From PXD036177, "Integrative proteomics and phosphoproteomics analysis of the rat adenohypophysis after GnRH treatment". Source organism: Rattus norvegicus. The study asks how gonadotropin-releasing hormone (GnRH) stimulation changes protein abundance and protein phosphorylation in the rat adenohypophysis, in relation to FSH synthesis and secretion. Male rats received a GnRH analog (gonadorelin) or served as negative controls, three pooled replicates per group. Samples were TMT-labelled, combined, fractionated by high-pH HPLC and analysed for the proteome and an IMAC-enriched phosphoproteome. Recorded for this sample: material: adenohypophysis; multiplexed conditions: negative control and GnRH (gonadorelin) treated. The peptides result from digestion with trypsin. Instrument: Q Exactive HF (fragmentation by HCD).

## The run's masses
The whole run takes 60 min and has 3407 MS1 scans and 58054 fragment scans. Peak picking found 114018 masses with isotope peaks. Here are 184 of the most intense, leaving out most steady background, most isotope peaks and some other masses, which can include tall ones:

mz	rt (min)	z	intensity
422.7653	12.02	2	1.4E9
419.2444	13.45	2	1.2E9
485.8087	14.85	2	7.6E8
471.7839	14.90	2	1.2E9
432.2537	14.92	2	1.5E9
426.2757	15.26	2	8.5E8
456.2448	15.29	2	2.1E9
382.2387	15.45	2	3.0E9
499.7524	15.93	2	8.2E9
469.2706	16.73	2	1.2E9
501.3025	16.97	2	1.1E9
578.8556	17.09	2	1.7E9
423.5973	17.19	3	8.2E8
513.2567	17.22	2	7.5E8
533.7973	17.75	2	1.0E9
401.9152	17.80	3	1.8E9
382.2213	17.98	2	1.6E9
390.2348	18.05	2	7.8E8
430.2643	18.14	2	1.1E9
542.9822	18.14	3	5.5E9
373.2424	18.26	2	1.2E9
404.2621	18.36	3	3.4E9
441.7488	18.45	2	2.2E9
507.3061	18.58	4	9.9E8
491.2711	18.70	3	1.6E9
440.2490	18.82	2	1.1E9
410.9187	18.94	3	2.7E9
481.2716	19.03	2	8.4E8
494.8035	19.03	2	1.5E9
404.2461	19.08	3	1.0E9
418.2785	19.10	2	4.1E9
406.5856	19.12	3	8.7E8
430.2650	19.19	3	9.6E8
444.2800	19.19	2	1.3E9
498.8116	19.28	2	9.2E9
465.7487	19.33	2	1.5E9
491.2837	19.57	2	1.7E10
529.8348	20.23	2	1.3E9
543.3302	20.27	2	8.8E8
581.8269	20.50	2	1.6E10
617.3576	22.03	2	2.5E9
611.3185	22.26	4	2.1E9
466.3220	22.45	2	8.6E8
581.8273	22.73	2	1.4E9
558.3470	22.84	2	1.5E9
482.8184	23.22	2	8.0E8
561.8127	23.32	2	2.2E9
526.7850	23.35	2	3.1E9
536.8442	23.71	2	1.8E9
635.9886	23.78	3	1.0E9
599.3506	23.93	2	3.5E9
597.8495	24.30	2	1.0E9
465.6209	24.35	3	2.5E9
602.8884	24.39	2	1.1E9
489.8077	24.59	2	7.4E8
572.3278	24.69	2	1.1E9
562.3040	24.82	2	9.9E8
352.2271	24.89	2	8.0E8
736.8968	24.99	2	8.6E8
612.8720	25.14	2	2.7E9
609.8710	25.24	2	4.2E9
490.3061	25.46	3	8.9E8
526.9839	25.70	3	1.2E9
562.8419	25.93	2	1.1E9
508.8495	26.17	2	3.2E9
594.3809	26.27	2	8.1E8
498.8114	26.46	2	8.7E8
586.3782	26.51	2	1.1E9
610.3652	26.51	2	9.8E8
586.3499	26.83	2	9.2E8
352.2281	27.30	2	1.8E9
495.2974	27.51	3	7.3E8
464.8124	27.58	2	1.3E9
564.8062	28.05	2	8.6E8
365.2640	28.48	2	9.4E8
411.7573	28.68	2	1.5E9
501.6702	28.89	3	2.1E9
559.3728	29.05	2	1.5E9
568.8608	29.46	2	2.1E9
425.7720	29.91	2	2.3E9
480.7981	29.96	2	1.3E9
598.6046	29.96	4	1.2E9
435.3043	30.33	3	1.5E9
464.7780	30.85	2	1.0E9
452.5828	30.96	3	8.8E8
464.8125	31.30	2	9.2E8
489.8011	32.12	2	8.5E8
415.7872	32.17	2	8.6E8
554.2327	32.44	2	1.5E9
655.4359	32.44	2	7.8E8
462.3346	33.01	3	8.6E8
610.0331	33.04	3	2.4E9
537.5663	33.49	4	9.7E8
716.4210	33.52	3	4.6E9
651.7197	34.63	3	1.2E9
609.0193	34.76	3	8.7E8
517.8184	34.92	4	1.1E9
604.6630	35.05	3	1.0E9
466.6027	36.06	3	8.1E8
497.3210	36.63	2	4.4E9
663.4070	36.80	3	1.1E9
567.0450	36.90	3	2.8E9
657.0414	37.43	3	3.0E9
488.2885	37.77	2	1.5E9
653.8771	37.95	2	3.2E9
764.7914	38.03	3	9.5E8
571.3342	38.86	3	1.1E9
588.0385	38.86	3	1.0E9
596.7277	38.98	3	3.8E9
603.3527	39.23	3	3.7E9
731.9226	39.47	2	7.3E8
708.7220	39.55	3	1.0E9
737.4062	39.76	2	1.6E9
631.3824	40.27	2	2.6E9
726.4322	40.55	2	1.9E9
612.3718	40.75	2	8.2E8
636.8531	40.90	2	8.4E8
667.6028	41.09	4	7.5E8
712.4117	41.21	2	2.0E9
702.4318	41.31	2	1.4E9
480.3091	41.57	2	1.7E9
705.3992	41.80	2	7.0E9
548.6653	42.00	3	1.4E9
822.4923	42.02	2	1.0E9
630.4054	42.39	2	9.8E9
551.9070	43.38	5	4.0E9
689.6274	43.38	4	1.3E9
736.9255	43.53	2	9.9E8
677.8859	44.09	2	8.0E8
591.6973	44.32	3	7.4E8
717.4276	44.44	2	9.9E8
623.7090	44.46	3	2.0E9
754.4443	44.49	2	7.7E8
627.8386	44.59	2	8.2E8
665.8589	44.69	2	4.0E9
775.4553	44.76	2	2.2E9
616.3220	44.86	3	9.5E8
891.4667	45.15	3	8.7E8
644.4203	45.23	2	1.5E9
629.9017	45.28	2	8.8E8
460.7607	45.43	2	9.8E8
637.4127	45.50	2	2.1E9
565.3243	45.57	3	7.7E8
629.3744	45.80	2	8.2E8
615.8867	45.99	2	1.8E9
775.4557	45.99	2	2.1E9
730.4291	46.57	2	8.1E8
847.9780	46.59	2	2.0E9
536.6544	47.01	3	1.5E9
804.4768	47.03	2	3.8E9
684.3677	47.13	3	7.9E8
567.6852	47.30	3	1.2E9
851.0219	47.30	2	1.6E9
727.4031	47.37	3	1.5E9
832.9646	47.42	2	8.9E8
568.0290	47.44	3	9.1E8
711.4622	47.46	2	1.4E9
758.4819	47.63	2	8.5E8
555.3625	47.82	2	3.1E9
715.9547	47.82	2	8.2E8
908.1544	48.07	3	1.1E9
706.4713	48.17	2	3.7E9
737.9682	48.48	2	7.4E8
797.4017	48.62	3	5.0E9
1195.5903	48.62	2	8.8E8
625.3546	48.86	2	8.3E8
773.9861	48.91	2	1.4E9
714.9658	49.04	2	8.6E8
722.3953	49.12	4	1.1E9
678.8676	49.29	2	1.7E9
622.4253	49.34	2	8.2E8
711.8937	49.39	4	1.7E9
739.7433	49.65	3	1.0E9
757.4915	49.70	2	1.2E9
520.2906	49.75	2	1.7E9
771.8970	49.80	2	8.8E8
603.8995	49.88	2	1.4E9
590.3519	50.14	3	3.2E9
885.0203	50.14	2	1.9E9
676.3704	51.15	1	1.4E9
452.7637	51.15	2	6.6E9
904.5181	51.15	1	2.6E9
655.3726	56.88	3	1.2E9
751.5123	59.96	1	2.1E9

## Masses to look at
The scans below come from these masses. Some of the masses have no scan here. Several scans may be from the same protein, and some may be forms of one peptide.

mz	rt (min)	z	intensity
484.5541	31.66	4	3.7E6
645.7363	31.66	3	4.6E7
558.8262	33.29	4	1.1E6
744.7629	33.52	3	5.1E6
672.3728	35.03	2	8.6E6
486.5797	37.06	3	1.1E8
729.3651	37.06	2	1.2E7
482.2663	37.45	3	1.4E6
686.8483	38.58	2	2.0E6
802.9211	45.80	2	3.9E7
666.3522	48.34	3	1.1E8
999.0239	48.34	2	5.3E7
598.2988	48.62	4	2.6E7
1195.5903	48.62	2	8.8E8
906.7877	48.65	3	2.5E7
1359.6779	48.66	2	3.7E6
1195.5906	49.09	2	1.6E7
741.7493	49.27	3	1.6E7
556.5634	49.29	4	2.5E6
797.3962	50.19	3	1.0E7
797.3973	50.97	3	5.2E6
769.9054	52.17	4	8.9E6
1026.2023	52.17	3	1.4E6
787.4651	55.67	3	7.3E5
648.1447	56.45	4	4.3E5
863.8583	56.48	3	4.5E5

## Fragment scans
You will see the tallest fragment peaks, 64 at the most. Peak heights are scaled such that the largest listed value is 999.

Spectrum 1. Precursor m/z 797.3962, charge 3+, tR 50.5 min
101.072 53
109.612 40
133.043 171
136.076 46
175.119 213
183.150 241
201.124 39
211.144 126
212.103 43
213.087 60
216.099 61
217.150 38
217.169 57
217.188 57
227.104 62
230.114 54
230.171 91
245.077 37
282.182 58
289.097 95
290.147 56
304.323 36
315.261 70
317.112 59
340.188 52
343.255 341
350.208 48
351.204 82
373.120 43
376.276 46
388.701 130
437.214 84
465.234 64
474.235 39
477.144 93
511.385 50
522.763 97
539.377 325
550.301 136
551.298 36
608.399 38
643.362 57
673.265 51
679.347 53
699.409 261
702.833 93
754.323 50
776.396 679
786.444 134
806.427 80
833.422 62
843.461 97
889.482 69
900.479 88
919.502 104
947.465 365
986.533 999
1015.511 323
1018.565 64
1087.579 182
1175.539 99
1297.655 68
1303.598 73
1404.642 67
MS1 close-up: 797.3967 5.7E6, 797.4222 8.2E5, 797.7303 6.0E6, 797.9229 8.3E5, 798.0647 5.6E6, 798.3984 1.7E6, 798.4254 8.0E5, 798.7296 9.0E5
Fragment assignments:
- 101.072: Q immonium
- 133.043: C(cam) immonium
- 175.119: y1
- 183.150: PL-CO internal
- 211.144: PL internal
- 212.103: QT-H2O internal
- 227.104: PE internal
- 230.114: QT internal
- 230.171: cleaved tag
- 289.097: C[Carbamidomethyl]Q internal
- 290.147: y2
- 315.261: a1
- 317.112: SGGD internal
- 340.188: LPE internal
- 343.255: b1
- 388.701: y6(2+)
- 437.214: y3
- 511.385: a3
- 539.377: b3
- 550.301: y4
- 679.347: y5
- 699.409: b4
- 776.396: y6
- 786.444: b5
- 843.461: b6
- 889.482: y7
- 900.479: b7
- 986.533: y8
- 1015.511: b8
- 1087.579: y9
- 1175.539: b9
- 1303.598: b10
- 1404.642: b11
Peptide call: [TMT6plex]-LPVC[Carbamidomethyl]SGGDC[Carbamidomethyl]QTPLPELFDR (secure, 99%)

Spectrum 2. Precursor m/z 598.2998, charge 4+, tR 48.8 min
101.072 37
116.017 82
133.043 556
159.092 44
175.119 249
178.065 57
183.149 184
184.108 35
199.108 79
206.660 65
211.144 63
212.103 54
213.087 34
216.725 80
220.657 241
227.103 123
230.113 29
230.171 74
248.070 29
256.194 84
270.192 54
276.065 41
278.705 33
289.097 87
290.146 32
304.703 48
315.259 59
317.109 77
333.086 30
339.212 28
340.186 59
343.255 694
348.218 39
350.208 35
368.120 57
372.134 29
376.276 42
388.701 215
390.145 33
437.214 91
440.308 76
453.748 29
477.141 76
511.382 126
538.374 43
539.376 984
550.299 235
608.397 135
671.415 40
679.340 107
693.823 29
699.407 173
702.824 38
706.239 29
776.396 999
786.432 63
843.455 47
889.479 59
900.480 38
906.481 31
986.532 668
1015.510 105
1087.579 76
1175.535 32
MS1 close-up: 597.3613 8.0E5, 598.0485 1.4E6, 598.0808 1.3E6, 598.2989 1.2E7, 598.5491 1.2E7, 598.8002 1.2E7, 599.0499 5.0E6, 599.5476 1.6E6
Same neutral mass as scan 1, at another charge, but 2 min earlier. The peaks in common include scan 1's y3, y4, y5, y6, y6(2+), y7, y8 and y9.
Fragment assignments:
- 101.072: Q immonium
- 133.043: C(cam) immonium
- 175.119: y1
- 183.149: PL-CO internal
- 199.108: TP internal
- 211.144: PL internal
- 212.103: QT-H2O internal
- 227.103: PE internal
- 230.113: QT internal
- 230.171: cleaved tag
- 248.070: C[Carbamidomethyl]S internal
- 276.065: DC[Carbamidomethyl] internal
- 289.097: C[Carbamidomethyl]Q internal
- 290.146: y2
- 315.259: a1
- 317.109: SGGD internal
- 333.086: GDC[Carbamidomethyl] internal
- 340.186: LPE internal
- 343.255: b1
- 372.134: C[Carbamidomethyl]QT-H2O internal
- 388.701: y6(2+)
- 390.145: C[Carbamidomethyl]QT internal
- 437.214: y3
- 440.308: b2
- 511.382: a3
- 539.376: b3
- 550.299: y4
- 671.415: a4
- 679.340: y5
- 699.407: b4
- 776.396: y6
- 786.432: b5
- 843.455: b6
- 889.479: y7
- 900.480: b7
- 986.532: y8
- 1015.510: b8
- 1087.579: y9
- 1175.535: b9
Peptide call: [TMT6plex]-LPVC[Carbamidomethyl]SGGDC[Carbamidomethyl]QTPLPELFDR (secure, 99%)

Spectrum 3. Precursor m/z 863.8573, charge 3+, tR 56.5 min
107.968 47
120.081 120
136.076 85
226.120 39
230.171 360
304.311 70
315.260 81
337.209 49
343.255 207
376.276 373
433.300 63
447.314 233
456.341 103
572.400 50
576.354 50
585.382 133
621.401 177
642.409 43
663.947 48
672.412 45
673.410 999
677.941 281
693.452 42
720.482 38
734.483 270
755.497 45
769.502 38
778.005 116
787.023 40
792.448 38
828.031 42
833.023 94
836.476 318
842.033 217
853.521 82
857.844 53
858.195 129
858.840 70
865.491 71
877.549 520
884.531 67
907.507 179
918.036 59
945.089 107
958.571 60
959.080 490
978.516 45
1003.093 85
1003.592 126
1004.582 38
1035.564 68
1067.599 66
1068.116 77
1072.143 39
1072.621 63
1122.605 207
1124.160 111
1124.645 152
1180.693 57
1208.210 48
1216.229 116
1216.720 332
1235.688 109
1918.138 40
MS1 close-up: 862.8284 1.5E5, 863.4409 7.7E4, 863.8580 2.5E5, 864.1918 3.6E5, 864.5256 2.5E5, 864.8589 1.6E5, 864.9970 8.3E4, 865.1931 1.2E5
Fragment assignments:
- 136.076: Y immonium
- 230.171: cleaved tag
- 315.260: a1
- 337.209: y4(2+)
- 343.255: b1
- 376.276: y1
- 447.314: y2
- 456.341: b2
- 576.354: y3
- 585.382: b3
- 621.401: b7(2+)
- 642.409: b4
- 673.410: y4
- 677.941: b8(2+)
- 734.483: b9(2+)
- 755.497: b5
- 778.005: b10(2+)
- 833.023: b11-H2O(2+)
- 836.476: y5
- 842.033: b11(2+)
- 853.521: y11(2+)
- 857.844: precursor-H2O(3+)
- 877.549: b12(2+)
- 884.531: b6
- 907.507: y6
- 918.036: y12(2+)
- 959.080: b13(2+)
- 1003.093: y14(2+)
- 1003.592: y14(2+) iso1
- 1035.564: y7
- 1072.143: b15(2+)
- 1122.605: y8
- 1124.160: y16(2+)
- 1235.688: y9
Peptide call: [TMT6plex]-LLEGIEK[TMT6plex]IISQAYPEAK[TMT6plex] (secure, 99%)

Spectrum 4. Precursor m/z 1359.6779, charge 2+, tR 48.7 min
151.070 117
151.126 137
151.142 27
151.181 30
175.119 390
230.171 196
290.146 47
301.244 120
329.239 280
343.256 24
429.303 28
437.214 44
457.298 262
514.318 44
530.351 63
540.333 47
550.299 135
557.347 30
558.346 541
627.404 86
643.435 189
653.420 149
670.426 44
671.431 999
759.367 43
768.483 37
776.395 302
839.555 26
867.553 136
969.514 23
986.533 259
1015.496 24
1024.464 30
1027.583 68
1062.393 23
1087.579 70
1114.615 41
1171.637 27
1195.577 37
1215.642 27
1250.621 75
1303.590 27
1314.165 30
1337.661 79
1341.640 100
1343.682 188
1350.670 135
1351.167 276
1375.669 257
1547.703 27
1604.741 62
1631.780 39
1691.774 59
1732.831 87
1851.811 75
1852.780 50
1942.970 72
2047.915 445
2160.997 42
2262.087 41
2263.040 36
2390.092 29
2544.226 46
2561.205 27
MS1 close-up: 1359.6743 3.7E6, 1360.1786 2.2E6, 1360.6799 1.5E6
Relative to scan 2, the neutral mass is about 328.17 Da heavier. Recurring here: that scan's y1, y2, y3, y4, y6, y8 and y9. Moved by the same mass: scan 2's b1 to 671.431 (b4 here), b2 to 768.483 (b5 here), b3 to 867.553 (b6 here), b4 to 1027.583 (b7 here), b5 to 1114.615 (b8 here).
Fragment assignments:
- 175.119: y1
- 230.171: cleaved tag
- 290.146: y2
- 301.244: a1
- 329.239: b1
- 429.303: a2
- 437.214: y3
- 457.298: b2
- 530.351: a3
- 540.333: b3-H2O
- 550.299: y4
- 558.346: b3
- 643.435: a4
- 653.420: b4-H2O
- 671.431: b4
- 759.367: y6-NH3
- 768.483: b5
- 776.395: y6
- 839.555: a6
- 867.553: b6
- 969.514: y8-NH3
- 986.533: y8
- 1024.464: y18(2+)
- 1027.583: b7
- 1087.579: y9
- 1114.615: b8
- 1171.637: b9
- 1215.642: y10
- 1343.682: b11
- 1350.670: precursor-H2O(2+)
- 1351.167: precursor-NH3(2+)
- 1375.669: y11
- 1547.703: y13
- 1604.741: y14
- 1631.780: b13
- 1691.774: y15
- 1732.831: b14
- 1851.811: y16
- 1942.970: b16
- 2047.915: y18
- 2160.997: y19
- 2390.092: y21
- 2544.226: b21
Peptide call: [TMT6plex]-VQTLPVC[Carbamidomethyl]SGGDC[Carbamidomethyl]QTPLPELFDR (secure, 99%)

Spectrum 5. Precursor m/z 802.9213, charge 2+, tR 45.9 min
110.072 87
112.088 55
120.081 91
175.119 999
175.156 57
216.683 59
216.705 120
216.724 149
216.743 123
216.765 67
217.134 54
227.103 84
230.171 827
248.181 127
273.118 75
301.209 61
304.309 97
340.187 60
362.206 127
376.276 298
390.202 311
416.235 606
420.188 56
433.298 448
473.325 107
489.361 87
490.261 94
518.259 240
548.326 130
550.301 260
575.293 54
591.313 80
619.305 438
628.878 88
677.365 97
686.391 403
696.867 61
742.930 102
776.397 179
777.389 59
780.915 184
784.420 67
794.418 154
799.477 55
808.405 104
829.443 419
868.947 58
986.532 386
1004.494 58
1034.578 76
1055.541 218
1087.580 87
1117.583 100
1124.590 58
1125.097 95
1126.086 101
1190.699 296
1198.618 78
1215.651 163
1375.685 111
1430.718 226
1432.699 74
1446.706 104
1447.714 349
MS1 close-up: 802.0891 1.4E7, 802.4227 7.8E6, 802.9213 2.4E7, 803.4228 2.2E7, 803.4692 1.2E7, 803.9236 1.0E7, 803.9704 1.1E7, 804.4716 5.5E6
Relative to scan 1, this peptide measures about 785.34 Da lighter. Shared peaks include scan 1's y1, y4, y6, y8 and y9. Shifted by that mass: scan 1's b9 to 390.202 (b1 here), b10 to 518.259 (b2 here), b11 to 619.305 (b3 here).
Fragment assignments:
- 112.088: R-NH3 immonium
- 120.081: F immonium
- 175.119: y1
- 227.103: PE internal
- 230.171: cleaved tag
- 273.118: y2-NH3
- 340.187: LPE internal
- 362.206: a1
- 390.202: b1
- 420.188: y3-NH3
- 490.261: a2
- 518.259: b2
- 550.301: y4
- 591.313: a3
- 619.305: b3
- 776.397: y6
- 794.418: precursor-NH3(2+)
- 829.443: b5
- 986.532: y8
- 1055.541: b7
- 1087.580: y9
- 1198.618: y10-NH3
- 1215.651: y10
- 1430.718: b10
Peptide call: [TMT6plex]-C[Carbamidomethyl]QTPLPELFDR (secure, 99%)

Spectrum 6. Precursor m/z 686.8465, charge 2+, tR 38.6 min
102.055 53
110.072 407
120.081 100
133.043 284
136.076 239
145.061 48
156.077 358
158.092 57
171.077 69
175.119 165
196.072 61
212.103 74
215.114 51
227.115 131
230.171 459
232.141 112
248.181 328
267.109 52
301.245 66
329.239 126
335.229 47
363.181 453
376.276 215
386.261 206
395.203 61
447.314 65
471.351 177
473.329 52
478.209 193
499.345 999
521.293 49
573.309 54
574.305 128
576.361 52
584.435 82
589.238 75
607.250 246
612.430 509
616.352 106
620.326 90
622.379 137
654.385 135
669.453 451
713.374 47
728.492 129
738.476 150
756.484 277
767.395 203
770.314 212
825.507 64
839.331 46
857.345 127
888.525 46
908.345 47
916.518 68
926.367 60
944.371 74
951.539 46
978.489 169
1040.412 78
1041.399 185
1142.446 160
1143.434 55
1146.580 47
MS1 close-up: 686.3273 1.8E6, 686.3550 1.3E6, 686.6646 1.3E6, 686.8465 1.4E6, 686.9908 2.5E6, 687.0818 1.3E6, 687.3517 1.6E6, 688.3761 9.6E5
Fragment assignments:
- 102.055: E immonium
- 110.072: H immonium
- 120.081: F immonium
- 156.077: y1
- 227.115: y2
- 230.171: cleaved tag
- 395.203: y4
- 620.326: b3
- 767.395: b4
- 978.489: b6
- 1146.580: b8
Peptide call: [TMT6plex]-FNEFPNPAAH (favoured, 65%)

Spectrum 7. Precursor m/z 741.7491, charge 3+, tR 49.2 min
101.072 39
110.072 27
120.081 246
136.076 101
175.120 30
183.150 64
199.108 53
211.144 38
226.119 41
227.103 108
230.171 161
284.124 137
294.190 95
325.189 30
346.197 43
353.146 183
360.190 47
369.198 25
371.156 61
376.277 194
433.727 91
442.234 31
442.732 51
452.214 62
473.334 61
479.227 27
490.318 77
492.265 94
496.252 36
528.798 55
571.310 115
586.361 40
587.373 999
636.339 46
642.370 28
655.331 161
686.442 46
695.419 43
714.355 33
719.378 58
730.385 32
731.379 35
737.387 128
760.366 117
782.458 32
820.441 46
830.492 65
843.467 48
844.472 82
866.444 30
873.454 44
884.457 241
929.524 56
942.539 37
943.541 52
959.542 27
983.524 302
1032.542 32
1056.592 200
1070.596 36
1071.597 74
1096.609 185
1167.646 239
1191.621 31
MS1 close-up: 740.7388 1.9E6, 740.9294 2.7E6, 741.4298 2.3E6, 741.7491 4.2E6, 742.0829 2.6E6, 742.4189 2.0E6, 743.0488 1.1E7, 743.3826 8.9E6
Fragment assignments:
- 101.072: Q immonium
- 120.081: F immonium
- 199.108: PE-CO internal
- 227.103: PE internal
- 230.171: cleaved tag
- 284.124: PEG internal
- 294.190: y3(2+)
- 371.156: PEGS internal
- 376.277: y1
- 490.318: y2
- 528.798: y8(2+)
- 587.373: y3
- 636.339: b3
- 686.442: y4
- 719.378: b4-H2O
- 737.387: b4
- 830.492: y6
- 866.444: b5-H2O
- 884.457: b5
- 959.542: y7
- 983.524: b6
- 1056.592: y8
- 1096.609: b7
- 1167.646: b8
Peptide call: [TMT6plex]-FMQTFVLAPEGSVPNK[TMT6plex] (secure, 99%)

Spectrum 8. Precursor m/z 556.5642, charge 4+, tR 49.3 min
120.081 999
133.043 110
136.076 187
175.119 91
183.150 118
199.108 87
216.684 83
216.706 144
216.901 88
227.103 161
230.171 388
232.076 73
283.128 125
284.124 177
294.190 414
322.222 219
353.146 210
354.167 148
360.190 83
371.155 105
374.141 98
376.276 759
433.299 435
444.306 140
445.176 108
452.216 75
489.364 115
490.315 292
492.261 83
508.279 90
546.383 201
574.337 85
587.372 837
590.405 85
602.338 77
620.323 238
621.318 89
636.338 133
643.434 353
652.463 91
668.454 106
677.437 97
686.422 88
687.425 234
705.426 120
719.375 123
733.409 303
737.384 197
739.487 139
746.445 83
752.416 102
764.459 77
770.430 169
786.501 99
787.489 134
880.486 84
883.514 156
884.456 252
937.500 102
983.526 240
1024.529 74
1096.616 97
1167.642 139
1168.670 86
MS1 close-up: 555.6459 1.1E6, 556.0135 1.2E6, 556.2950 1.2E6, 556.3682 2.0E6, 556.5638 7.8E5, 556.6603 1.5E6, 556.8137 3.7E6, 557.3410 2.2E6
The same neutral mass as scan 7, in a different charge state and at about the same time. Recurring here: scan 7's b5, b6, b7, b8, y1, y2, y3 and y3(2+).
Fragment assignments:
- 120.081: F immonium
- 230.171: cleaved tag
- 284.124: PEG internal
- 294.190: y3(2+)
- 371.155: PEGS internal
- 376.276: y1
- 490.315: y2
- 508.279: b2
- 587.372: y3
- 636.338: b3
- 719.375: b4-H2O
- 737.384: b4
- 884.456: b5
- 983.526: b6
- 1096.616: b7
- 1167.642: b8
Peptide call: [TMT6plex]-FMQTFVLAPEGSVPNK[TMT6plex] (secure, 99%)
Probably co-isolated: [TMT6plex]-DFQLFGSPLGK[TMT6plex], 3+, precursor 556.33. Ions: y2 433.299, y3 546.383, b3 620.323, y4 643.434, b4 733.409, y6 787.489, b6 937.500, b7 1024.529

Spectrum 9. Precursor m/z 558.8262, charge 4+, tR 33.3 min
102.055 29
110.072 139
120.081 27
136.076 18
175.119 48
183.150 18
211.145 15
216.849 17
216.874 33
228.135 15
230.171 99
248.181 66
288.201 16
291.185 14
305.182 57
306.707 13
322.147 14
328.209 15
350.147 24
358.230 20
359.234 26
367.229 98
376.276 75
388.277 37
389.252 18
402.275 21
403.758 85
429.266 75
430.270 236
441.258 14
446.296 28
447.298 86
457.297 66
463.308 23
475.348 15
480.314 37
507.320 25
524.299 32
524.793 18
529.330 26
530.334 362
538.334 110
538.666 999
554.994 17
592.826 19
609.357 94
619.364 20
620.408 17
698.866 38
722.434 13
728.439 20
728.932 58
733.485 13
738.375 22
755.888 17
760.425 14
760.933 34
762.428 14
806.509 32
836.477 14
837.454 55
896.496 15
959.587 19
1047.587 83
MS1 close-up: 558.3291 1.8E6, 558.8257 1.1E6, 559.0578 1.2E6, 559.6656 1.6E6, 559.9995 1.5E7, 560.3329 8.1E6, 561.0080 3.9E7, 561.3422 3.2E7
Fragment assignments:
- 110.072: H immonium
- 230.171: cleaved tag
- 306.707: y3(2+)
- 376.276: y1
- 403.758: y5(2+)
- 457.297: b2
- 475.348: y2
- 619.364: y10(2+)
- 806.509: y5
- 896.496: b7
- 959.587: y7-NH3
Peptide call: [TMT6plex]-NLPPSGTVSSSGIPPHVK[TMT6plex] (probable, 90%)

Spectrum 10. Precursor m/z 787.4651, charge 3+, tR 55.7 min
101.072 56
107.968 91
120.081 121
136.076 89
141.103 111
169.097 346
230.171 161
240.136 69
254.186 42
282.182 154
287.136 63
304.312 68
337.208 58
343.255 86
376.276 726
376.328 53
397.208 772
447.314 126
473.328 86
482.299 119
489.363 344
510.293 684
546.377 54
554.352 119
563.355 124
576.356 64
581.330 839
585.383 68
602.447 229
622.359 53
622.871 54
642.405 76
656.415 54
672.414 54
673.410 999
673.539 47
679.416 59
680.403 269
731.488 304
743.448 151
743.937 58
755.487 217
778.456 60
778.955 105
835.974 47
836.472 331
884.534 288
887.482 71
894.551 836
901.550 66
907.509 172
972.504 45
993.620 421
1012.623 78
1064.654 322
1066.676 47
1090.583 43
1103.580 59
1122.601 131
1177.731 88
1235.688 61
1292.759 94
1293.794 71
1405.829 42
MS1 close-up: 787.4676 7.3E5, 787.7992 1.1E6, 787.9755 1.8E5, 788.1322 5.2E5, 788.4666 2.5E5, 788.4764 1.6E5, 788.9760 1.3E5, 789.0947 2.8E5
Against scan 3, this peptide measures about 229.18 Da lighter. The peaks in common include that scan's y2, y3, y4, y4(2+), y5, y6, y8 and y9. Shifted by that mass, divided by the ion's charge: that scan's b8(2+) to 563.355.
Fragment assignments:
- 101.072: Q immonium
- 136.076: Y immonium
- 230.171: cleaved tag
- 287.136: SQA internal
- 337.208: y4(2+)
- 376.276: y1
- 447.314: y2
- 554.352: b8-H2O(2+)
- 563.355: b8(2+)
- 576.356: y3
- 673.410: y4
- 836.472: y5
- 907.509: y6
- 1012.623: b7
- 1122.601: y8
- 1235.688: y9
Peptide call: LLEGIEK[TMT6plex]IISQAYPEAK[TMT6plex] (secure, 99%)

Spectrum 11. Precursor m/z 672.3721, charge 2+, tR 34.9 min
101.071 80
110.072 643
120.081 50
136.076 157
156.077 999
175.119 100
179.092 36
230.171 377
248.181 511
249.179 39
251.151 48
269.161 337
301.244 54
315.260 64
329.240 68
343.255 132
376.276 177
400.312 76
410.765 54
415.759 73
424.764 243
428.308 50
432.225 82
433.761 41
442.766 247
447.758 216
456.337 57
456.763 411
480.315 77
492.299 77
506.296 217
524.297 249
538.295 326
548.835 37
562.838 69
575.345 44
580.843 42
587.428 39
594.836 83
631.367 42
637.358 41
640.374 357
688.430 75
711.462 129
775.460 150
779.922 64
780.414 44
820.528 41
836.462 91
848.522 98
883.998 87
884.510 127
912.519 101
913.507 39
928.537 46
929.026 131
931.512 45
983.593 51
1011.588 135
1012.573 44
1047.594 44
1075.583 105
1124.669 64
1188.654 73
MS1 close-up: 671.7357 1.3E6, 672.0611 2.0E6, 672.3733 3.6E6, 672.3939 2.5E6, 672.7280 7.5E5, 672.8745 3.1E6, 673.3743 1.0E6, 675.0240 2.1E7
Fragment assignments:
- 110.072: H immonium
- 136.076: Y immonium
- 156.077: y1
- 230.171: cleaved tag
- 251.151: y2-H2O
- 269.161: y2
- 301.244: a1
- 329.240: b1
- 400.312: a2
- 428.308: b2
- 432.225: y3
- 447.758: b6-H2O(2+)
- 456.763: b6(2+)
- 538.295: b7(2+)
- 575.345: b3
- 594.836: b8(2+)
- 640.374: precursor-CH4SO(2+)
- 688.430: b4
- 711.462: b5-CH4SO
- 775.460: b5
- 848.522: b6-CH4SO
- 912.519: b6
- 1011.588: b7-CH4SO
- 1047.594: a7
- 1075.583: b7
- 1124.669: b8-CH4SO
Peptide call: [TMT6plex]-VVM[Oxidation]LSHYIH (secure, 99%)

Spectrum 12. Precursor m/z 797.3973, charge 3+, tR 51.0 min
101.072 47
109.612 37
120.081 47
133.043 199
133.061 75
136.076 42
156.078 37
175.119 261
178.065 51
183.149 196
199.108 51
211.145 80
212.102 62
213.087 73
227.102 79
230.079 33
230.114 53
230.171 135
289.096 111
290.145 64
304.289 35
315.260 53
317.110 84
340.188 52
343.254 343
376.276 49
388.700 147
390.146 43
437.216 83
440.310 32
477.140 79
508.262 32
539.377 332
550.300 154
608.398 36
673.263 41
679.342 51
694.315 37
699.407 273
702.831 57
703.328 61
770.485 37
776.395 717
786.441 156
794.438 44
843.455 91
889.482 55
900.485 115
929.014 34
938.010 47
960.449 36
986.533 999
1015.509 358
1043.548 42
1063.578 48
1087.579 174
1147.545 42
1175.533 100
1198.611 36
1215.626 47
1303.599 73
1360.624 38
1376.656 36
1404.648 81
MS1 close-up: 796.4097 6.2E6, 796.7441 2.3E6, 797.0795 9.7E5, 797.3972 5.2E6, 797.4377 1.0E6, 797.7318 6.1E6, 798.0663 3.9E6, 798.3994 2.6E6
Same neutral mass as scan 2, in a different charge state, but 2 min later. Shared peaks include that scan's y3, y4, y5, y6, y6(2+), y7, y8 and y9.
Fragment assignments:
- 101.072: Q immonium
- 120.081: F immonium
- 133.043: C(cam) immonium
- 175.119: y1
- 183.149: PL-CO internal
- 199.108: TP internal
- 211.145: PL internal
- 212.102: QT-H2O internal
- 227.102: PE internal
- 230.079: GGD internal
- 230.114: QT internal
- 230.171: cleaved tag
- 289.096: C[Carbamidomethyl]Q internal
- 290.145: y2
- 315.260: a1
- 317.110: SGGD internal
- 340.188: LPE internal
- 343.254: b1
- 388.700: y6(2+)
- 390.146: C[Carbamidomethyl]QT internal
- 437.216: y3
- 440.310: b2
- 539.377: b3
- 550.300: y4
- 679.342: y5
- 699.407: b4
- 776.395: y6
- 786.441: b5
- 843.455: b6
- 889.482: y7
- 900.485: b7
- 986.533: y8
- 1015.509: b8
- 1087.579: y9
- 1147.545: a9
- 1175.533: b9
- 1198.611: y10-NH3
- 1303.599: b10
- 1376.656: a11
- 1404.648: b11
Peptide call: [TMT6plex]-LPVC[Carbamidomethyl]SGGDC[Carbamidomethyl]QTPLPELFDR (secure, 99%)

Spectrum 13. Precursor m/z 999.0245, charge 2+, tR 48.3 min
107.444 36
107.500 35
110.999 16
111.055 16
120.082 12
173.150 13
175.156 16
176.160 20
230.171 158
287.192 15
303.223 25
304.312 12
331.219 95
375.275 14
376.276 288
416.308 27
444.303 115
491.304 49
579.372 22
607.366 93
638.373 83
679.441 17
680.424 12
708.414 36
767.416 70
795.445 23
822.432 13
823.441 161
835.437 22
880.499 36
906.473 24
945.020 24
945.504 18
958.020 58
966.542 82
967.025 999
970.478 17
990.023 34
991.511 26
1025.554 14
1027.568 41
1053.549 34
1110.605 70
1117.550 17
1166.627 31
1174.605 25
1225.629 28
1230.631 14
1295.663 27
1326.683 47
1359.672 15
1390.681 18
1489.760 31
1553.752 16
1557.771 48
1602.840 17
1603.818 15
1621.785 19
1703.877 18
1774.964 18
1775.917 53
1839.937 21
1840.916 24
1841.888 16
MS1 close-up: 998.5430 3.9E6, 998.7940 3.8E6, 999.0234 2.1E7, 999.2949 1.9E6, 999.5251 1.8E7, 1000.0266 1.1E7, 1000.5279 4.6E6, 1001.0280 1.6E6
Fragment assignments:
- 120.082: F immonium
- 230.171: cleaved tag
- 303.223: a1
- 331.219: b1
- 376.276: y1
- 416.308: a2
- 444.303: b2
- 491.304: y2
- 579.372: a3
- 607.366: b3
- 638.373: y3
- 680.424: a4
- 708.414: b4
- 767.416: y4
- 795.445: a5
- 823.441: b5
- 880.499: y5
- 967.025: precursor-CH4SO(2+)
- 970.478: b6
- 990.023: precursor-H2O(2+)
- 1027.568: y6
- 1053.549: b7-CH4SO
- 1110.605: y7-CH4SO
- 1117.550: b7
- 1166.627: b8-CH4SO
- 1174.605: y7
- 1225.629: y8-CH4SO
- 1230.631: b8
- 1326.683: y9-CH4SO
- 1359.672: b9
- 1390.681: y9
- 1553.752: y10
- 1557.771: b11-CH4SO
Peptide call: [TMT6plex]-TLYTDM[Oxidation]FIEFDK[TMT6plex] (secure, 99%)

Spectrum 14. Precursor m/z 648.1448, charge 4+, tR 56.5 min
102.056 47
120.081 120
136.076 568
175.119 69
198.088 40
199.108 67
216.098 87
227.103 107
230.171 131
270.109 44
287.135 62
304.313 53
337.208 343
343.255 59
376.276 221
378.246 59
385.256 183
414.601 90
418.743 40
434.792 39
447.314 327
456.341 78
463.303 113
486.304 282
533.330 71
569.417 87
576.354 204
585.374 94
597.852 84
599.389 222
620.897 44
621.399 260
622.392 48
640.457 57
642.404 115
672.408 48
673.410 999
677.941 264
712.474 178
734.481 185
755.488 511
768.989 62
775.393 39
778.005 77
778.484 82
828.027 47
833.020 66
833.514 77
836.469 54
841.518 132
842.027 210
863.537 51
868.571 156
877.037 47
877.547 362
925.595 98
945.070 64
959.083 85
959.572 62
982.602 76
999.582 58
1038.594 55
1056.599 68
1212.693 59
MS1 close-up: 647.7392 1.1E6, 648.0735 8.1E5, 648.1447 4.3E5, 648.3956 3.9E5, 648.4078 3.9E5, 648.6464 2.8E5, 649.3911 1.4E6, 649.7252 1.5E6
Same neutral mass as scan 3, in a different charge state and at about the same time. The peaks in common include that scan's b12(2+), b13(2+), y1, y2, y3, y4, y4(2+) and y5.
Fragment assignments:
- 102.056: E immonium
- 136.076: Y immonium
- 198.088: SQ-H2O internal
- 199.108: PE-CO internal
- 216.098: SQ internal
- 227.103: PE internal
- 230.171: cleaved tag
- 287.135: SQA internal
- 337.208: y4(2+)
- 343.255: b1
- 376.276: y1
- 418.743: y5(2+)
- 447.314: y2
- 456.341: b2
- 576.354: y3
- 621.399: b7(2+)
- 642.404: b4
- 673.410: y4
- 677.941: b8(2+)
- 734.481: b9(2+)
- 755.488: b5
- 768.989: b10-H2O(2+)
- 778.005: b10(2+)
- 833.020: b11-H2O(2+)
- 833.514: b11-NH3(2+)
- 836.469: y5
- 842.027: b11(2+)
- 877.547: b12(2+)
- 959.083: b13(2+)
Peptide call: [TMT6plex]-LLEGIEK[TMT6plex]IISQAYPEAK[TMT6plex] (secure, 99%)

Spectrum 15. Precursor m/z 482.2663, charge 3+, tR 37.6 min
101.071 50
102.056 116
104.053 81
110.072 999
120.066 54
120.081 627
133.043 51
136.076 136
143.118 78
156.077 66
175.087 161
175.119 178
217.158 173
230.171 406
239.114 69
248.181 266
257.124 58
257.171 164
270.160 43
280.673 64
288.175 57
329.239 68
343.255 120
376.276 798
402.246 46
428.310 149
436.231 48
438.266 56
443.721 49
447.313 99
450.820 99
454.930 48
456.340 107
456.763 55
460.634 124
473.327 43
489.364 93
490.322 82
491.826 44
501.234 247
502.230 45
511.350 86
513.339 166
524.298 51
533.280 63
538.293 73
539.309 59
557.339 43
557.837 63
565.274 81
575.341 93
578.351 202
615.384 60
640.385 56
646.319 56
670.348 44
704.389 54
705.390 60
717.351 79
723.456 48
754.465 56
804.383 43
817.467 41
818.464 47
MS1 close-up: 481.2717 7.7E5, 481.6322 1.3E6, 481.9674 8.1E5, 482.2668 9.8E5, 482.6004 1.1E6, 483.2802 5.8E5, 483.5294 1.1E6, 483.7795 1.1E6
Relative to scan 11, this peptide measures about 101.05 Da heavier. Recurring here: scan 11's b1, b2, b3, b6(2+) and b7(2+). Moved by the same mass: that scan's y1 to 257.124 (y2 here), y3 to 533.280 (y4 here).
Fragment assignments:
- 102.056: y1-H2O
- 104.053: M immonium
- 110.072: H immonium
- 120.066: y1
- 136.076: Y immonium
- 230.171: cleaved tag
- 239.114: y2-H2O
- 257.124: y2
- 329.239: b1
- 428.310: b2
- 456.763: b6(2+)
- 533.280: y4
- 538.293: b7(2+)
- 557.339: b3-H2O
- 575.341: b3
Peptide call: [TMT6plex]-VVM[Oxidation]LSHYIHT (favoured, 70%)

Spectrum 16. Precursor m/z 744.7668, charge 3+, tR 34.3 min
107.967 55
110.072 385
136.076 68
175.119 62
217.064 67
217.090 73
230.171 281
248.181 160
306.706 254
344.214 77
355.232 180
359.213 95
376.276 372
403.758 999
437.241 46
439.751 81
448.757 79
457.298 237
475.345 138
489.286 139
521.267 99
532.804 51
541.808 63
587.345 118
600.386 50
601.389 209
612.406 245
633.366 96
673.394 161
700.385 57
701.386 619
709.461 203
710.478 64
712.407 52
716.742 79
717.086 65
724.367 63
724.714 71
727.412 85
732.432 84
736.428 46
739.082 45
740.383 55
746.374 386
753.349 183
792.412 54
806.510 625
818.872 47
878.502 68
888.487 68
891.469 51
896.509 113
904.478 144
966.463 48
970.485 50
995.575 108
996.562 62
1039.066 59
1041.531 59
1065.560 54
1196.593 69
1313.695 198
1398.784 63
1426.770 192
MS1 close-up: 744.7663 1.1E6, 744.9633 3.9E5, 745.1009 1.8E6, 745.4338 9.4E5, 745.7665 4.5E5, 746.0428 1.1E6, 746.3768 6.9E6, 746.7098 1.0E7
The same neutral mass as scan 9, in a different charge state. Shared peaks include that scan's b2, b7, y1, y2, y3(2+), y5 and y5(2+).
Fragment assignments:
- 110.072: H immonium
- 230.171: cleaved tag
- 306.706: y3(2+)
- 344.214: b1
- 355.232: y4(2+)
- 376.276: y1
- 403.758: y5(2+)
- 457.298: b2
- 475.345: y2
- 612.406: y3
- 709.461: y4
- 739.082: precursor-NH3(3+)
- 806.510: y5
- 878.502: b7-H2O
- 896.509: b7
- 995.575: b8
- 1313.695: b12
- 1398.784: a13
- 1426.770: b13
Peptide call: [TMT6plex]-NLPPSGTVSSSGIPPHVK[TMT6plex] (secure, 99%)

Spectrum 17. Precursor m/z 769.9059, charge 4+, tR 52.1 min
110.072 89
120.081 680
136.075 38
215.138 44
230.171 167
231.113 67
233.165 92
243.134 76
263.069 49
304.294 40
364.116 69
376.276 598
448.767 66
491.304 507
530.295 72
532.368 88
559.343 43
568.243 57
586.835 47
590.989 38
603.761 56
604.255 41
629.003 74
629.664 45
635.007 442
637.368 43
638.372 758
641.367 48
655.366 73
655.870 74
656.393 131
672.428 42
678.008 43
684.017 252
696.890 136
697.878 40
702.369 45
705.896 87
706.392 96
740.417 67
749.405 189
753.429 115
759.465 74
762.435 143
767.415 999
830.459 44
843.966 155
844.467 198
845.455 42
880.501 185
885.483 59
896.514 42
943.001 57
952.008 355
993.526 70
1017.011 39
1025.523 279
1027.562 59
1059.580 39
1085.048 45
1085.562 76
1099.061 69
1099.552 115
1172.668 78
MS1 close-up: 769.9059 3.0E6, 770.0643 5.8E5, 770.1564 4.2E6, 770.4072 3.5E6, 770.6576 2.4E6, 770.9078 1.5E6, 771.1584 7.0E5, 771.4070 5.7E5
Compared with scan 13, this peptide measures about 1079.56 Da heavier. The peaks in common include that scan's y1, y2, y3, y4, y5 and y6.
Fragment assignments:
- 110.072: H immonium
- 120.081: F immonium
- 136.075: Y immonium
- 215.138: TL internal
- 230.171: cleaved tag
- 243.134: IE internal
- 263.069: DM[Oxidation] internal
- 364.116: TDM[Oxidation] internal
- 376.276: y1
- 448.767: b6(2+)
- 491.304: y2
- 530.295: b7(2+)
- 559.343: b3
- 586.835: b8(2+)
- 635.007: b14(3+)
- 638.372: y3
- 655.366: b9(2+)
- 655.870: b9(2+) iso1
- 672.428: b4
- 684.017: b15(3+)
- 696.890: b10-H2O(2+)
- 705.896: b10(2+)
- 706.392: b10(2+) iso1
- 749.405: y4-H2O
- 753.429: b11-H2O(2+)
- 759.465: b5
- 762.435: b11(2+)
- 767.415: y4
- 843.966: b12(2+)
- 844.467: b12(2+) iso1
- 880.501: y5
- 885.483: b13-H2O(2+)
- 896.514: b6
- 943.001: b14-H2O(2+)
- 952.008: b14(2+)
- 1025.523: b15(2+)
- 1027.562: y6
- 1059.580: b7
- 1099.061: b16(2+)
- 1172.668: b8
Peptide call: [TMT6plex]-VVMLSHYIHTLYTDM[Oxidation]FIEFDK[TMT6plex] (secure, 99%)

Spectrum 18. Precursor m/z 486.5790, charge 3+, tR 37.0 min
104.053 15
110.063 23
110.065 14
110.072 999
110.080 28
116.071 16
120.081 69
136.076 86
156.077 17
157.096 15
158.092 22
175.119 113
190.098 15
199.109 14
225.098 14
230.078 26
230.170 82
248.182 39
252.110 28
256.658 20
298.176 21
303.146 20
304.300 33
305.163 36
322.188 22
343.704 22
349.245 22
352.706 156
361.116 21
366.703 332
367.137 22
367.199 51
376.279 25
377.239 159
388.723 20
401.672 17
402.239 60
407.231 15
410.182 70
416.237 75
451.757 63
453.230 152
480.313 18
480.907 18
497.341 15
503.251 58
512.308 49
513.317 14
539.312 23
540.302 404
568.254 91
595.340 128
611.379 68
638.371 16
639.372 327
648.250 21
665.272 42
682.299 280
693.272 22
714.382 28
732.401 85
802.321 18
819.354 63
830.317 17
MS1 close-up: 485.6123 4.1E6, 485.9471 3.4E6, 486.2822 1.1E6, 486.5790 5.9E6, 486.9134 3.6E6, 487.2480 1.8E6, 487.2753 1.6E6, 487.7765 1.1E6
Fragment assignments:
- 104.053: M immonium
- 110.072: H immonium
- 120.081: F immonium
- 136.076: Y immonium
- 158.092: y1-NH3
- 175.119: y1
- 230.078: ND internal
- 230.170: cleaved tag
- 252.110: HN internal
- 305.163: y2-NH3
- 322.188: y2
- 349.245: a1
- 361.116: NDM internal
- 367.137: HND internal
- 377.239: b1
- 388.723: b4(2+)
- 401.672: y6-NH3(2+)
- 410.182: y6(2+)
- 453.230: y3
- 480.907: precursor-NH3(3+)
- 503.251: b6(2+)
- 512.308: a2
- 540.302: b2
- 568.254: y4
- 611.379: a3
- 639.372: b3
- 665.272: y5-NH3
- 682.299: y5
- 802.321: y6-NH3
- 819.354: y6
Peptide call: [TMT6plex]-FYVHNDMFR (secure, 99%)

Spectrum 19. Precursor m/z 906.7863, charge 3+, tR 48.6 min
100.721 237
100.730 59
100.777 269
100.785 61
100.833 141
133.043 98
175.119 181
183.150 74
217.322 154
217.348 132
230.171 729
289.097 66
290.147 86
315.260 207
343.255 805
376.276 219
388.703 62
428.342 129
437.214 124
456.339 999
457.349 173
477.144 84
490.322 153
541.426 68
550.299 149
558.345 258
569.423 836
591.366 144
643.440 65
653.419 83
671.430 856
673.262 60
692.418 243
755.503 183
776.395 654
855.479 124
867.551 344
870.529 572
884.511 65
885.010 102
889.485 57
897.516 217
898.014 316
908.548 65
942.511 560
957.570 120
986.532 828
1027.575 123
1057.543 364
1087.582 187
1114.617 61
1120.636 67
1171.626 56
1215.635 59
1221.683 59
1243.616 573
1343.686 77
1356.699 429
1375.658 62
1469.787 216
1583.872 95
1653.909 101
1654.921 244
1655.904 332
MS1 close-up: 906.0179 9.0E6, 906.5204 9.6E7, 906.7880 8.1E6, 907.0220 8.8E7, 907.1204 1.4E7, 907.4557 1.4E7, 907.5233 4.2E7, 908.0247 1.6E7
Same neutral mass as scan 4, at another charge and at about the same time. Shared peaks include that scan's y2, y3, y4, y6, y8, y9, y10 and y11.
Fragment assignments:
- 133.043: C(cam) immonium
- 175.119: y1
- 230.171: cleaved tag
- 290.147: y2
- 388.703: y6(2+)
- 437.214: y3
- 550.299: y4
- 558.345: b3
- 653.419: b4-H2O
- 671.430: b4
- 776.395: y6
- 867.551: b6
- 889.485: y7
- 986.532: y8
- 1027.575: b7
- 1087.582: y9
- 1114.617: b8
- 1171.626: b9
- 1215.635: y10
- 1343.686: b11
- 1375.658: y11
Peptide call: [TMT6plex]-VQTLPVC[Carbamidomethyl]SGGDC[Carbamidomethyl]QTPLPELFDR (secure, 99%)

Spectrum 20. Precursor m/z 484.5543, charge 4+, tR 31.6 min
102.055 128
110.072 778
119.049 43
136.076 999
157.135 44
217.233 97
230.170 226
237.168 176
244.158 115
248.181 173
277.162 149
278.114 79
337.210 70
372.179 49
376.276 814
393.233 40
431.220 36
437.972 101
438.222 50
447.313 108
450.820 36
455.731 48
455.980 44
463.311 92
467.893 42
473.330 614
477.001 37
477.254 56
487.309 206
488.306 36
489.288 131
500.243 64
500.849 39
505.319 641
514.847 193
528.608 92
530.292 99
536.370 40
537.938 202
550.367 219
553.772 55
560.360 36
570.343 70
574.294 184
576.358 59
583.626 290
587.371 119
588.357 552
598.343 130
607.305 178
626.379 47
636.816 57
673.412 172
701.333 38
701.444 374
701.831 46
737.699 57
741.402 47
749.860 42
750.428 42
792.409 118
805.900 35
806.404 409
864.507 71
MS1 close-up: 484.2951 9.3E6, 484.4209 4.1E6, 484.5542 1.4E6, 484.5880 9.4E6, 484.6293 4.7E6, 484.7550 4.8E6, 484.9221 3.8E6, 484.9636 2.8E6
Compared with scan 10, the neutral mass is about 425.19 Da lighter. Shared peaks include that scan's y1, y2, y3, y4 and y4(2+).
Fragment assignments:
- 102.055: E immonium
- 136.076: Y immonium
- 230.170: cleaved tag
- 337.210: y4(2+)
- 376.276: y1
- 447.313: y2
- 450.820: b4(2+)
- 514.847: b5(2+)
- 550.367: b6(2+)
- 576.358: y3
- 673.412: y4
Peptide call: [TMT6plex]-K[TMT6plex]IISQAYPEAK[TMT6plex] (secure, 99%)

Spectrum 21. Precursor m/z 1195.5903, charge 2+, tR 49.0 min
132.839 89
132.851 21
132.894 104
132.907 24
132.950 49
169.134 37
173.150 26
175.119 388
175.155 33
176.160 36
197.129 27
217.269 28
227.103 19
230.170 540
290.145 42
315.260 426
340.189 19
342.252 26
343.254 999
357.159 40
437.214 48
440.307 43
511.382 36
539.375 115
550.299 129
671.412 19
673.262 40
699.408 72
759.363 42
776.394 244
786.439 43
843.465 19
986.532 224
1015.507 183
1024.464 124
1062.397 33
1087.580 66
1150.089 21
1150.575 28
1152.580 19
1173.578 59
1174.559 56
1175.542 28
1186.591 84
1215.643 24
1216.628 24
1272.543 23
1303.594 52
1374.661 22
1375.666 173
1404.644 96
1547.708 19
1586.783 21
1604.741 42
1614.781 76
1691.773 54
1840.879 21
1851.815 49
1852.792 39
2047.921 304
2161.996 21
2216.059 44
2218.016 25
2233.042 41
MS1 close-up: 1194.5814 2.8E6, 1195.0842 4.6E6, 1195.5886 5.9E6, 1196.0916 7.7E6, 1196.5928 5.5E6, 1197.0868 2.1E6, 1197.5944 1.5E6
The same neutral mass as scan 1, in a different charge state. Recurring here: that scan's b11, y1, y2, y3, y4, y6, y8 and y9.
Fragment assignments:
- 169.134: PV-CO internal
- 175.119: y1
- 197.129: PV internal
- 227.103: PE internal
- 230.170: cleaved tag
- 290.145: y2
- 315.260: a1
- 340.189: LPE internal
- 343.254: b1
- 357.159: PVC[Carbamidomethyl] internal
- 437.214: y3
- 440.307: b2
- 511.382: a3
- 539.375: b3
- 550.299: y4
- 671.412: a4
- 699.408: b4
- 759.363: y6-NH3
- 776.394: y6
- 786.439: b5
- 843.465: b6
- 986.532: y8
- 1015.507: b8
- 1024.464: y18(2+)
- 1087.580: y9
- 1175.542: b9
- 1186.591: precursor-H2O(2+)
- 1215.643: y10
- 1303.594: b10
- 1375.666: y11
- 1404.644: b11
- 1547.708: y13
- 1586.783: a13
- 1604.741: y14
- 1614.781: b13
- 1691.773: y15
- 1840.879: b15
- 1851.815: y16
- 2047.921: y18
- 2216.059: b18
Peptide call: [TMT6plex]-LPVC[Carbamidomethyl]SGGDC[Carbamidomethyl]QTPLPELFDR (secure, 99%)

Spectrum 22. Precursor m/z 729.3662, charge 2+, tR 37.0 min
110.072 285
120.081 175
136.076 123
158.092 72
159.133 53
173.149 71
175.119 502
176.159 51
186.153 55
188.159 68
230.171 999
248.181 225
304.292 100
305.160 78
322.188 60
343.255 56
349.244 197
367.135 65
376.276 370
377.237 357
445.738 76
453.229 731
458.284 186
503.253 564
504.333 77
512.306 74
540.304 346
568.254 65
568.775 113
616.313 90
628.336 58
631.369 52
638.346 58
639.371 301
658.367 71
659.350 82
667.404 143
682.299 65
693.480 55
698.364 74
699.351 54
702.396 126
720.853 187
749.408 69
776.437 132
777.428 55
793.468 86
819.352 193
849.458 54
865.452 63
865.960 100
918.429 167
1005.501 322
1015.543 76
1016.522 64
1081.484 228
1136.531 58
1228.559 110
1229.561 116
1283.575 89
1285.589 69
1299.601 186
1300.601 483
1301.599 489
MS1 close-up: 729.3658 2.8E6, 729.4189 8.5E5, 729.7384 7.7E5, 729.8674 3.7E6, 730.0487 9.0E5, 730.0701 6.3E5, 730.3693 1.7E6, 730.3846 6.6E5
Same neutral mass as scan 18, in a different charge state and at about the same time. Recurring here: that scan's b3, b6(2+), y1, y2, y3, y4, y5 and y6.
Fragment assignments:
- 110.072: H immonium
- 120.081: F immonium
- 136.076: Y immonium
- 158.092: y1-NH3
- 175.119: y1
- 230.171: cleaved tag
- 305.160: y2-NH3
- 322.188: y2
- 349.244: a1
- 367.135: HND internal
- 377.237: b1
- 445.738: b5(2+)
- 453.229: y3
- 503.253: b6(2+)
- 512.306: a2
- 540.304: b2
- 568.254: y4
- 568.775: b7(2+)
- 639.371: b3
- 682.299: y5
- 720.853: precursor-NH3(2+)
- 776.437: b4
- 819.352: y6
- 918.429: y7
- 1005.501: b6
- 1081.484: y8
- 1136.531: b7
Peptide call: [TMT6plex]-FYVHNDMFR (secure, 99%)

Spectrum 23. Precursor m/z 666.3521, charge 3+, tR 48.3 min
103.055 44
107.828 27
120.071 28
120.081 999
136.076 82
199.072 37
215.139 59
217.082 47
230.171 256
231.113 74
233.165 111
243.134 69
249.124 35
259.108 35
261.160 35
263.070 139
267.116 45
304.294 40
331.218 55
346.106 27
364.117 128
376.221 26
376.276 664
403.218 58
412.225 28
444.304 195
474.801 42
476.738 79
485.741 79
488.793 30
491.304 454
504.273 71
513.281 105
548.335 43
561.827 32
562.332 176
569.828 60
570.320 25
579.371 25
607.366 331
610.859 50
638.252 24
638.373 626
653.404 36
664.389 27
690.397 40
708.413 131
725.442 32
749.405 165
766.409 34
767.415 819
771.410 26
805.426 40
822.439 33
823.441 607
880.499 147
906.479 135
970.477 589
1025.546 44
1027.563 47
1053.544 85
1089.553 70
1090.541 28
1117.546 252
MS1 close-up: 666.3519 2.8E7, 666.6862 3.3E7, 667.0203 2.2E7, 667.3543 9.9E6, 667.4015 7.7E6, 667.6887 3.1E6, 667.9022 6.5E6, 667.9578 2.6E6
Same neutral mass as scan 13, at another charge and at about the same time. Recurring here: that scan's b6, b7, y1, y2, y3, y4, y5 and y6.
Fragment assignments:
- 120.081: F immonium
- 136.076: Y immonium
- 199.072: TD-H2O internal
- 215.139: IE-CO internal
- 217.082: TD internal
- 230.171: cleaved tag
- 233.165: FI-CO internal
- 243.134: IE internal
- 261.160: FI internal
- 263.070: DM[Oxidation] internal
- 331.218: b1
- 346.106: TDM[Oxidation]-H2O internal
- 364.117: TDM[Oxidation] internal
- 376.276: y1
- 444.304: b2
- 491.304: y2
- 579.371: a3
- 607.366: b3
- 638.373: y3
- 690.397: b4-H2O
- 708.413: b4
- 749.405: y4-H2O
- 767.415: y4
- 805.426: b5-H2O
- 823.441: b5
- 880.499: y5
- 906.479: b6-CH4SO
- 970.477: b6
- 1027.563: y6
- 1053.544: b7-CH4SO
- 1089.553: a7
- 1117.546: b7
Peptide call: [TMT6plex]-TLYTDM[Oxidation]FIEFDK[TMT6plex] (secure, 99%)

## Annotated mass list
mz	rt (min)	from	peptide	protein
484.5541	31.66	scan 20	[TMT6plex]-K[TMT6plex]IISQAYPEAK[TMT6plex]	Prl
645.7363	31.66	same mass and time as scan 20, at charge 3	[TMT6plex]-K[TMT6plex]IISQAYPEAK[TMT6plex]	Prl
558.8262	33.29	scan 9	[TMT6plex]-NLPPSGTVSSSGIPPHVK[TMT6plex]	G3bp2
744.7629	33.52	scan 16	[TMT6plex]-NLPPSGTVSSSGIPPHVK[TMT6plex]	G3bp2
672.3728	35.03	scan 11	[TMT6plex]-VVM[Oxidation]LSHYIH	Prl
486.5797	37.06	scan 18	[TMT6plex]-FYVHNDMFR	G3bp2
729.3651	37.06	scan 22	[TMT6plex]-FYVHNDMFR	G3bp2
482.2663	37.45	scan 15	[TMT6plex]-VVM[Oxidation]LSHYIHT (uncertain)	Prl, if the peptide is right
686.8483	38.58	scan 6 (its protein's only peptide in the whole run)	[TMT6plex]-FNEFPNPAAH (uncertain)	Med23, if the peptide is right (rests on one peptide)
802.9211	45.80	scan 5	[TMT6plex]-C[Carbamidomethyl]QTPLPELFDR	Prl
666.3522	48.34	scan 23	[TMT6plex]-TLYTDM[Oxidation]FIEFDK[TMT6plex]	Prl
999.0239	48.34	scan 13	[TMT6plex]-TLYTDM[Oxidation]FIEFDK[TMT6plex]	Prl
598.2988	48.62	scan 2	[TMT6plex]-LPVC[Carbamidomethyl]SGGDC[Carbamidomethyl]QTPLPELFDR	Prl
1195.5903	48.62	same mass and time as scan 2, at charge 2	[TMT6plex]-LPVC[Carbamidomethyl]SGGDC[Carbamidomethyl]QTPLPELFDR	Prl
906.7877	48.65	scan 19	[TMT6plex]-VQTLPVC[Carbamidomethyl]SGGDC[Carbamidomethyl]QTPLPELFDR	Prl
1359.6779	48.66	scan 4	[TMT6plex]-VQTLPVC[Carbamidomethyl]SGGDC[Carbamidomethyl]QTPLPELFDR	Prl
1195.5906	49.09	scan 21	[TMT6plex]-LPVC[Carbamidomethyl]SGGDC[Carbamidomethyl]QTPLPELFDR	Prl
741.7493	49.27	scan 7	[TMT6plex]-FMQTFVLAPEGSVPNK[TMT6plex]	G3bp2
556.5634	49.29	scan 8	[TMT6plex]-FMQTFVLAPEGSVPNK[TMT6plex]	G3bp2
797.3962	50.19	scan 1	[TMT6plex]-LPVC[Carbamidomethyl]SGGDC[Carbamidomethyl]QTPLPELFDR	Prl
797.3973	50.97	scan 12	[TMT6plex]-LPVC[Carbamidomethyl]SGGDC[Carbamidomethyl]QTPLPELFDR	Prl
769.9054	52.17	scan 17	[TMT6plex]-VVMLSHYIHTLYTDM[Oxidation]FIEFDK[TMT6plex]	Prl
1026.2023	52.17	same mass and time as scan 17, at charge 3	[TMT6plex]-VVMLSHYIHTLYTDM[Oxidation]FIEFDK[TMT6plex]	Prl
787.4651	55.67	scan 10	LLEGIEK[TMT6plex]IISQAYPEAK[TMT6plex]	Prl
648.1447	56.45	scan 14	[TMT6plex]-LLEGIEK[TMT6plex]IISQAYPEAK[TMT6plex]	Prl
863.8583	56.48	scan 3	[TMT6plex]-LLEGIEK[TMT6plex]IISQAYPEAK[TMT6plex]	Prl

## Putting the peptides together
- Scans 1, 2, 3, 4, 5, 10, 11, 12, 13, 14, 17, 19, 20, 21 and 23: 8 peptides of Prolactin (Prl, P01237). These scans cover residues 27-69 and 153-169 of its 226 residues. Scan 15 may belong here too.
- Scans 7, 8, 9, 16, 18 and 22: 3 peptides of G3BP stress granule assembly factor 2 (G3bp2, A0ABK0L449). These scans cover residues 125-149 and 270-287 of its 499 residues.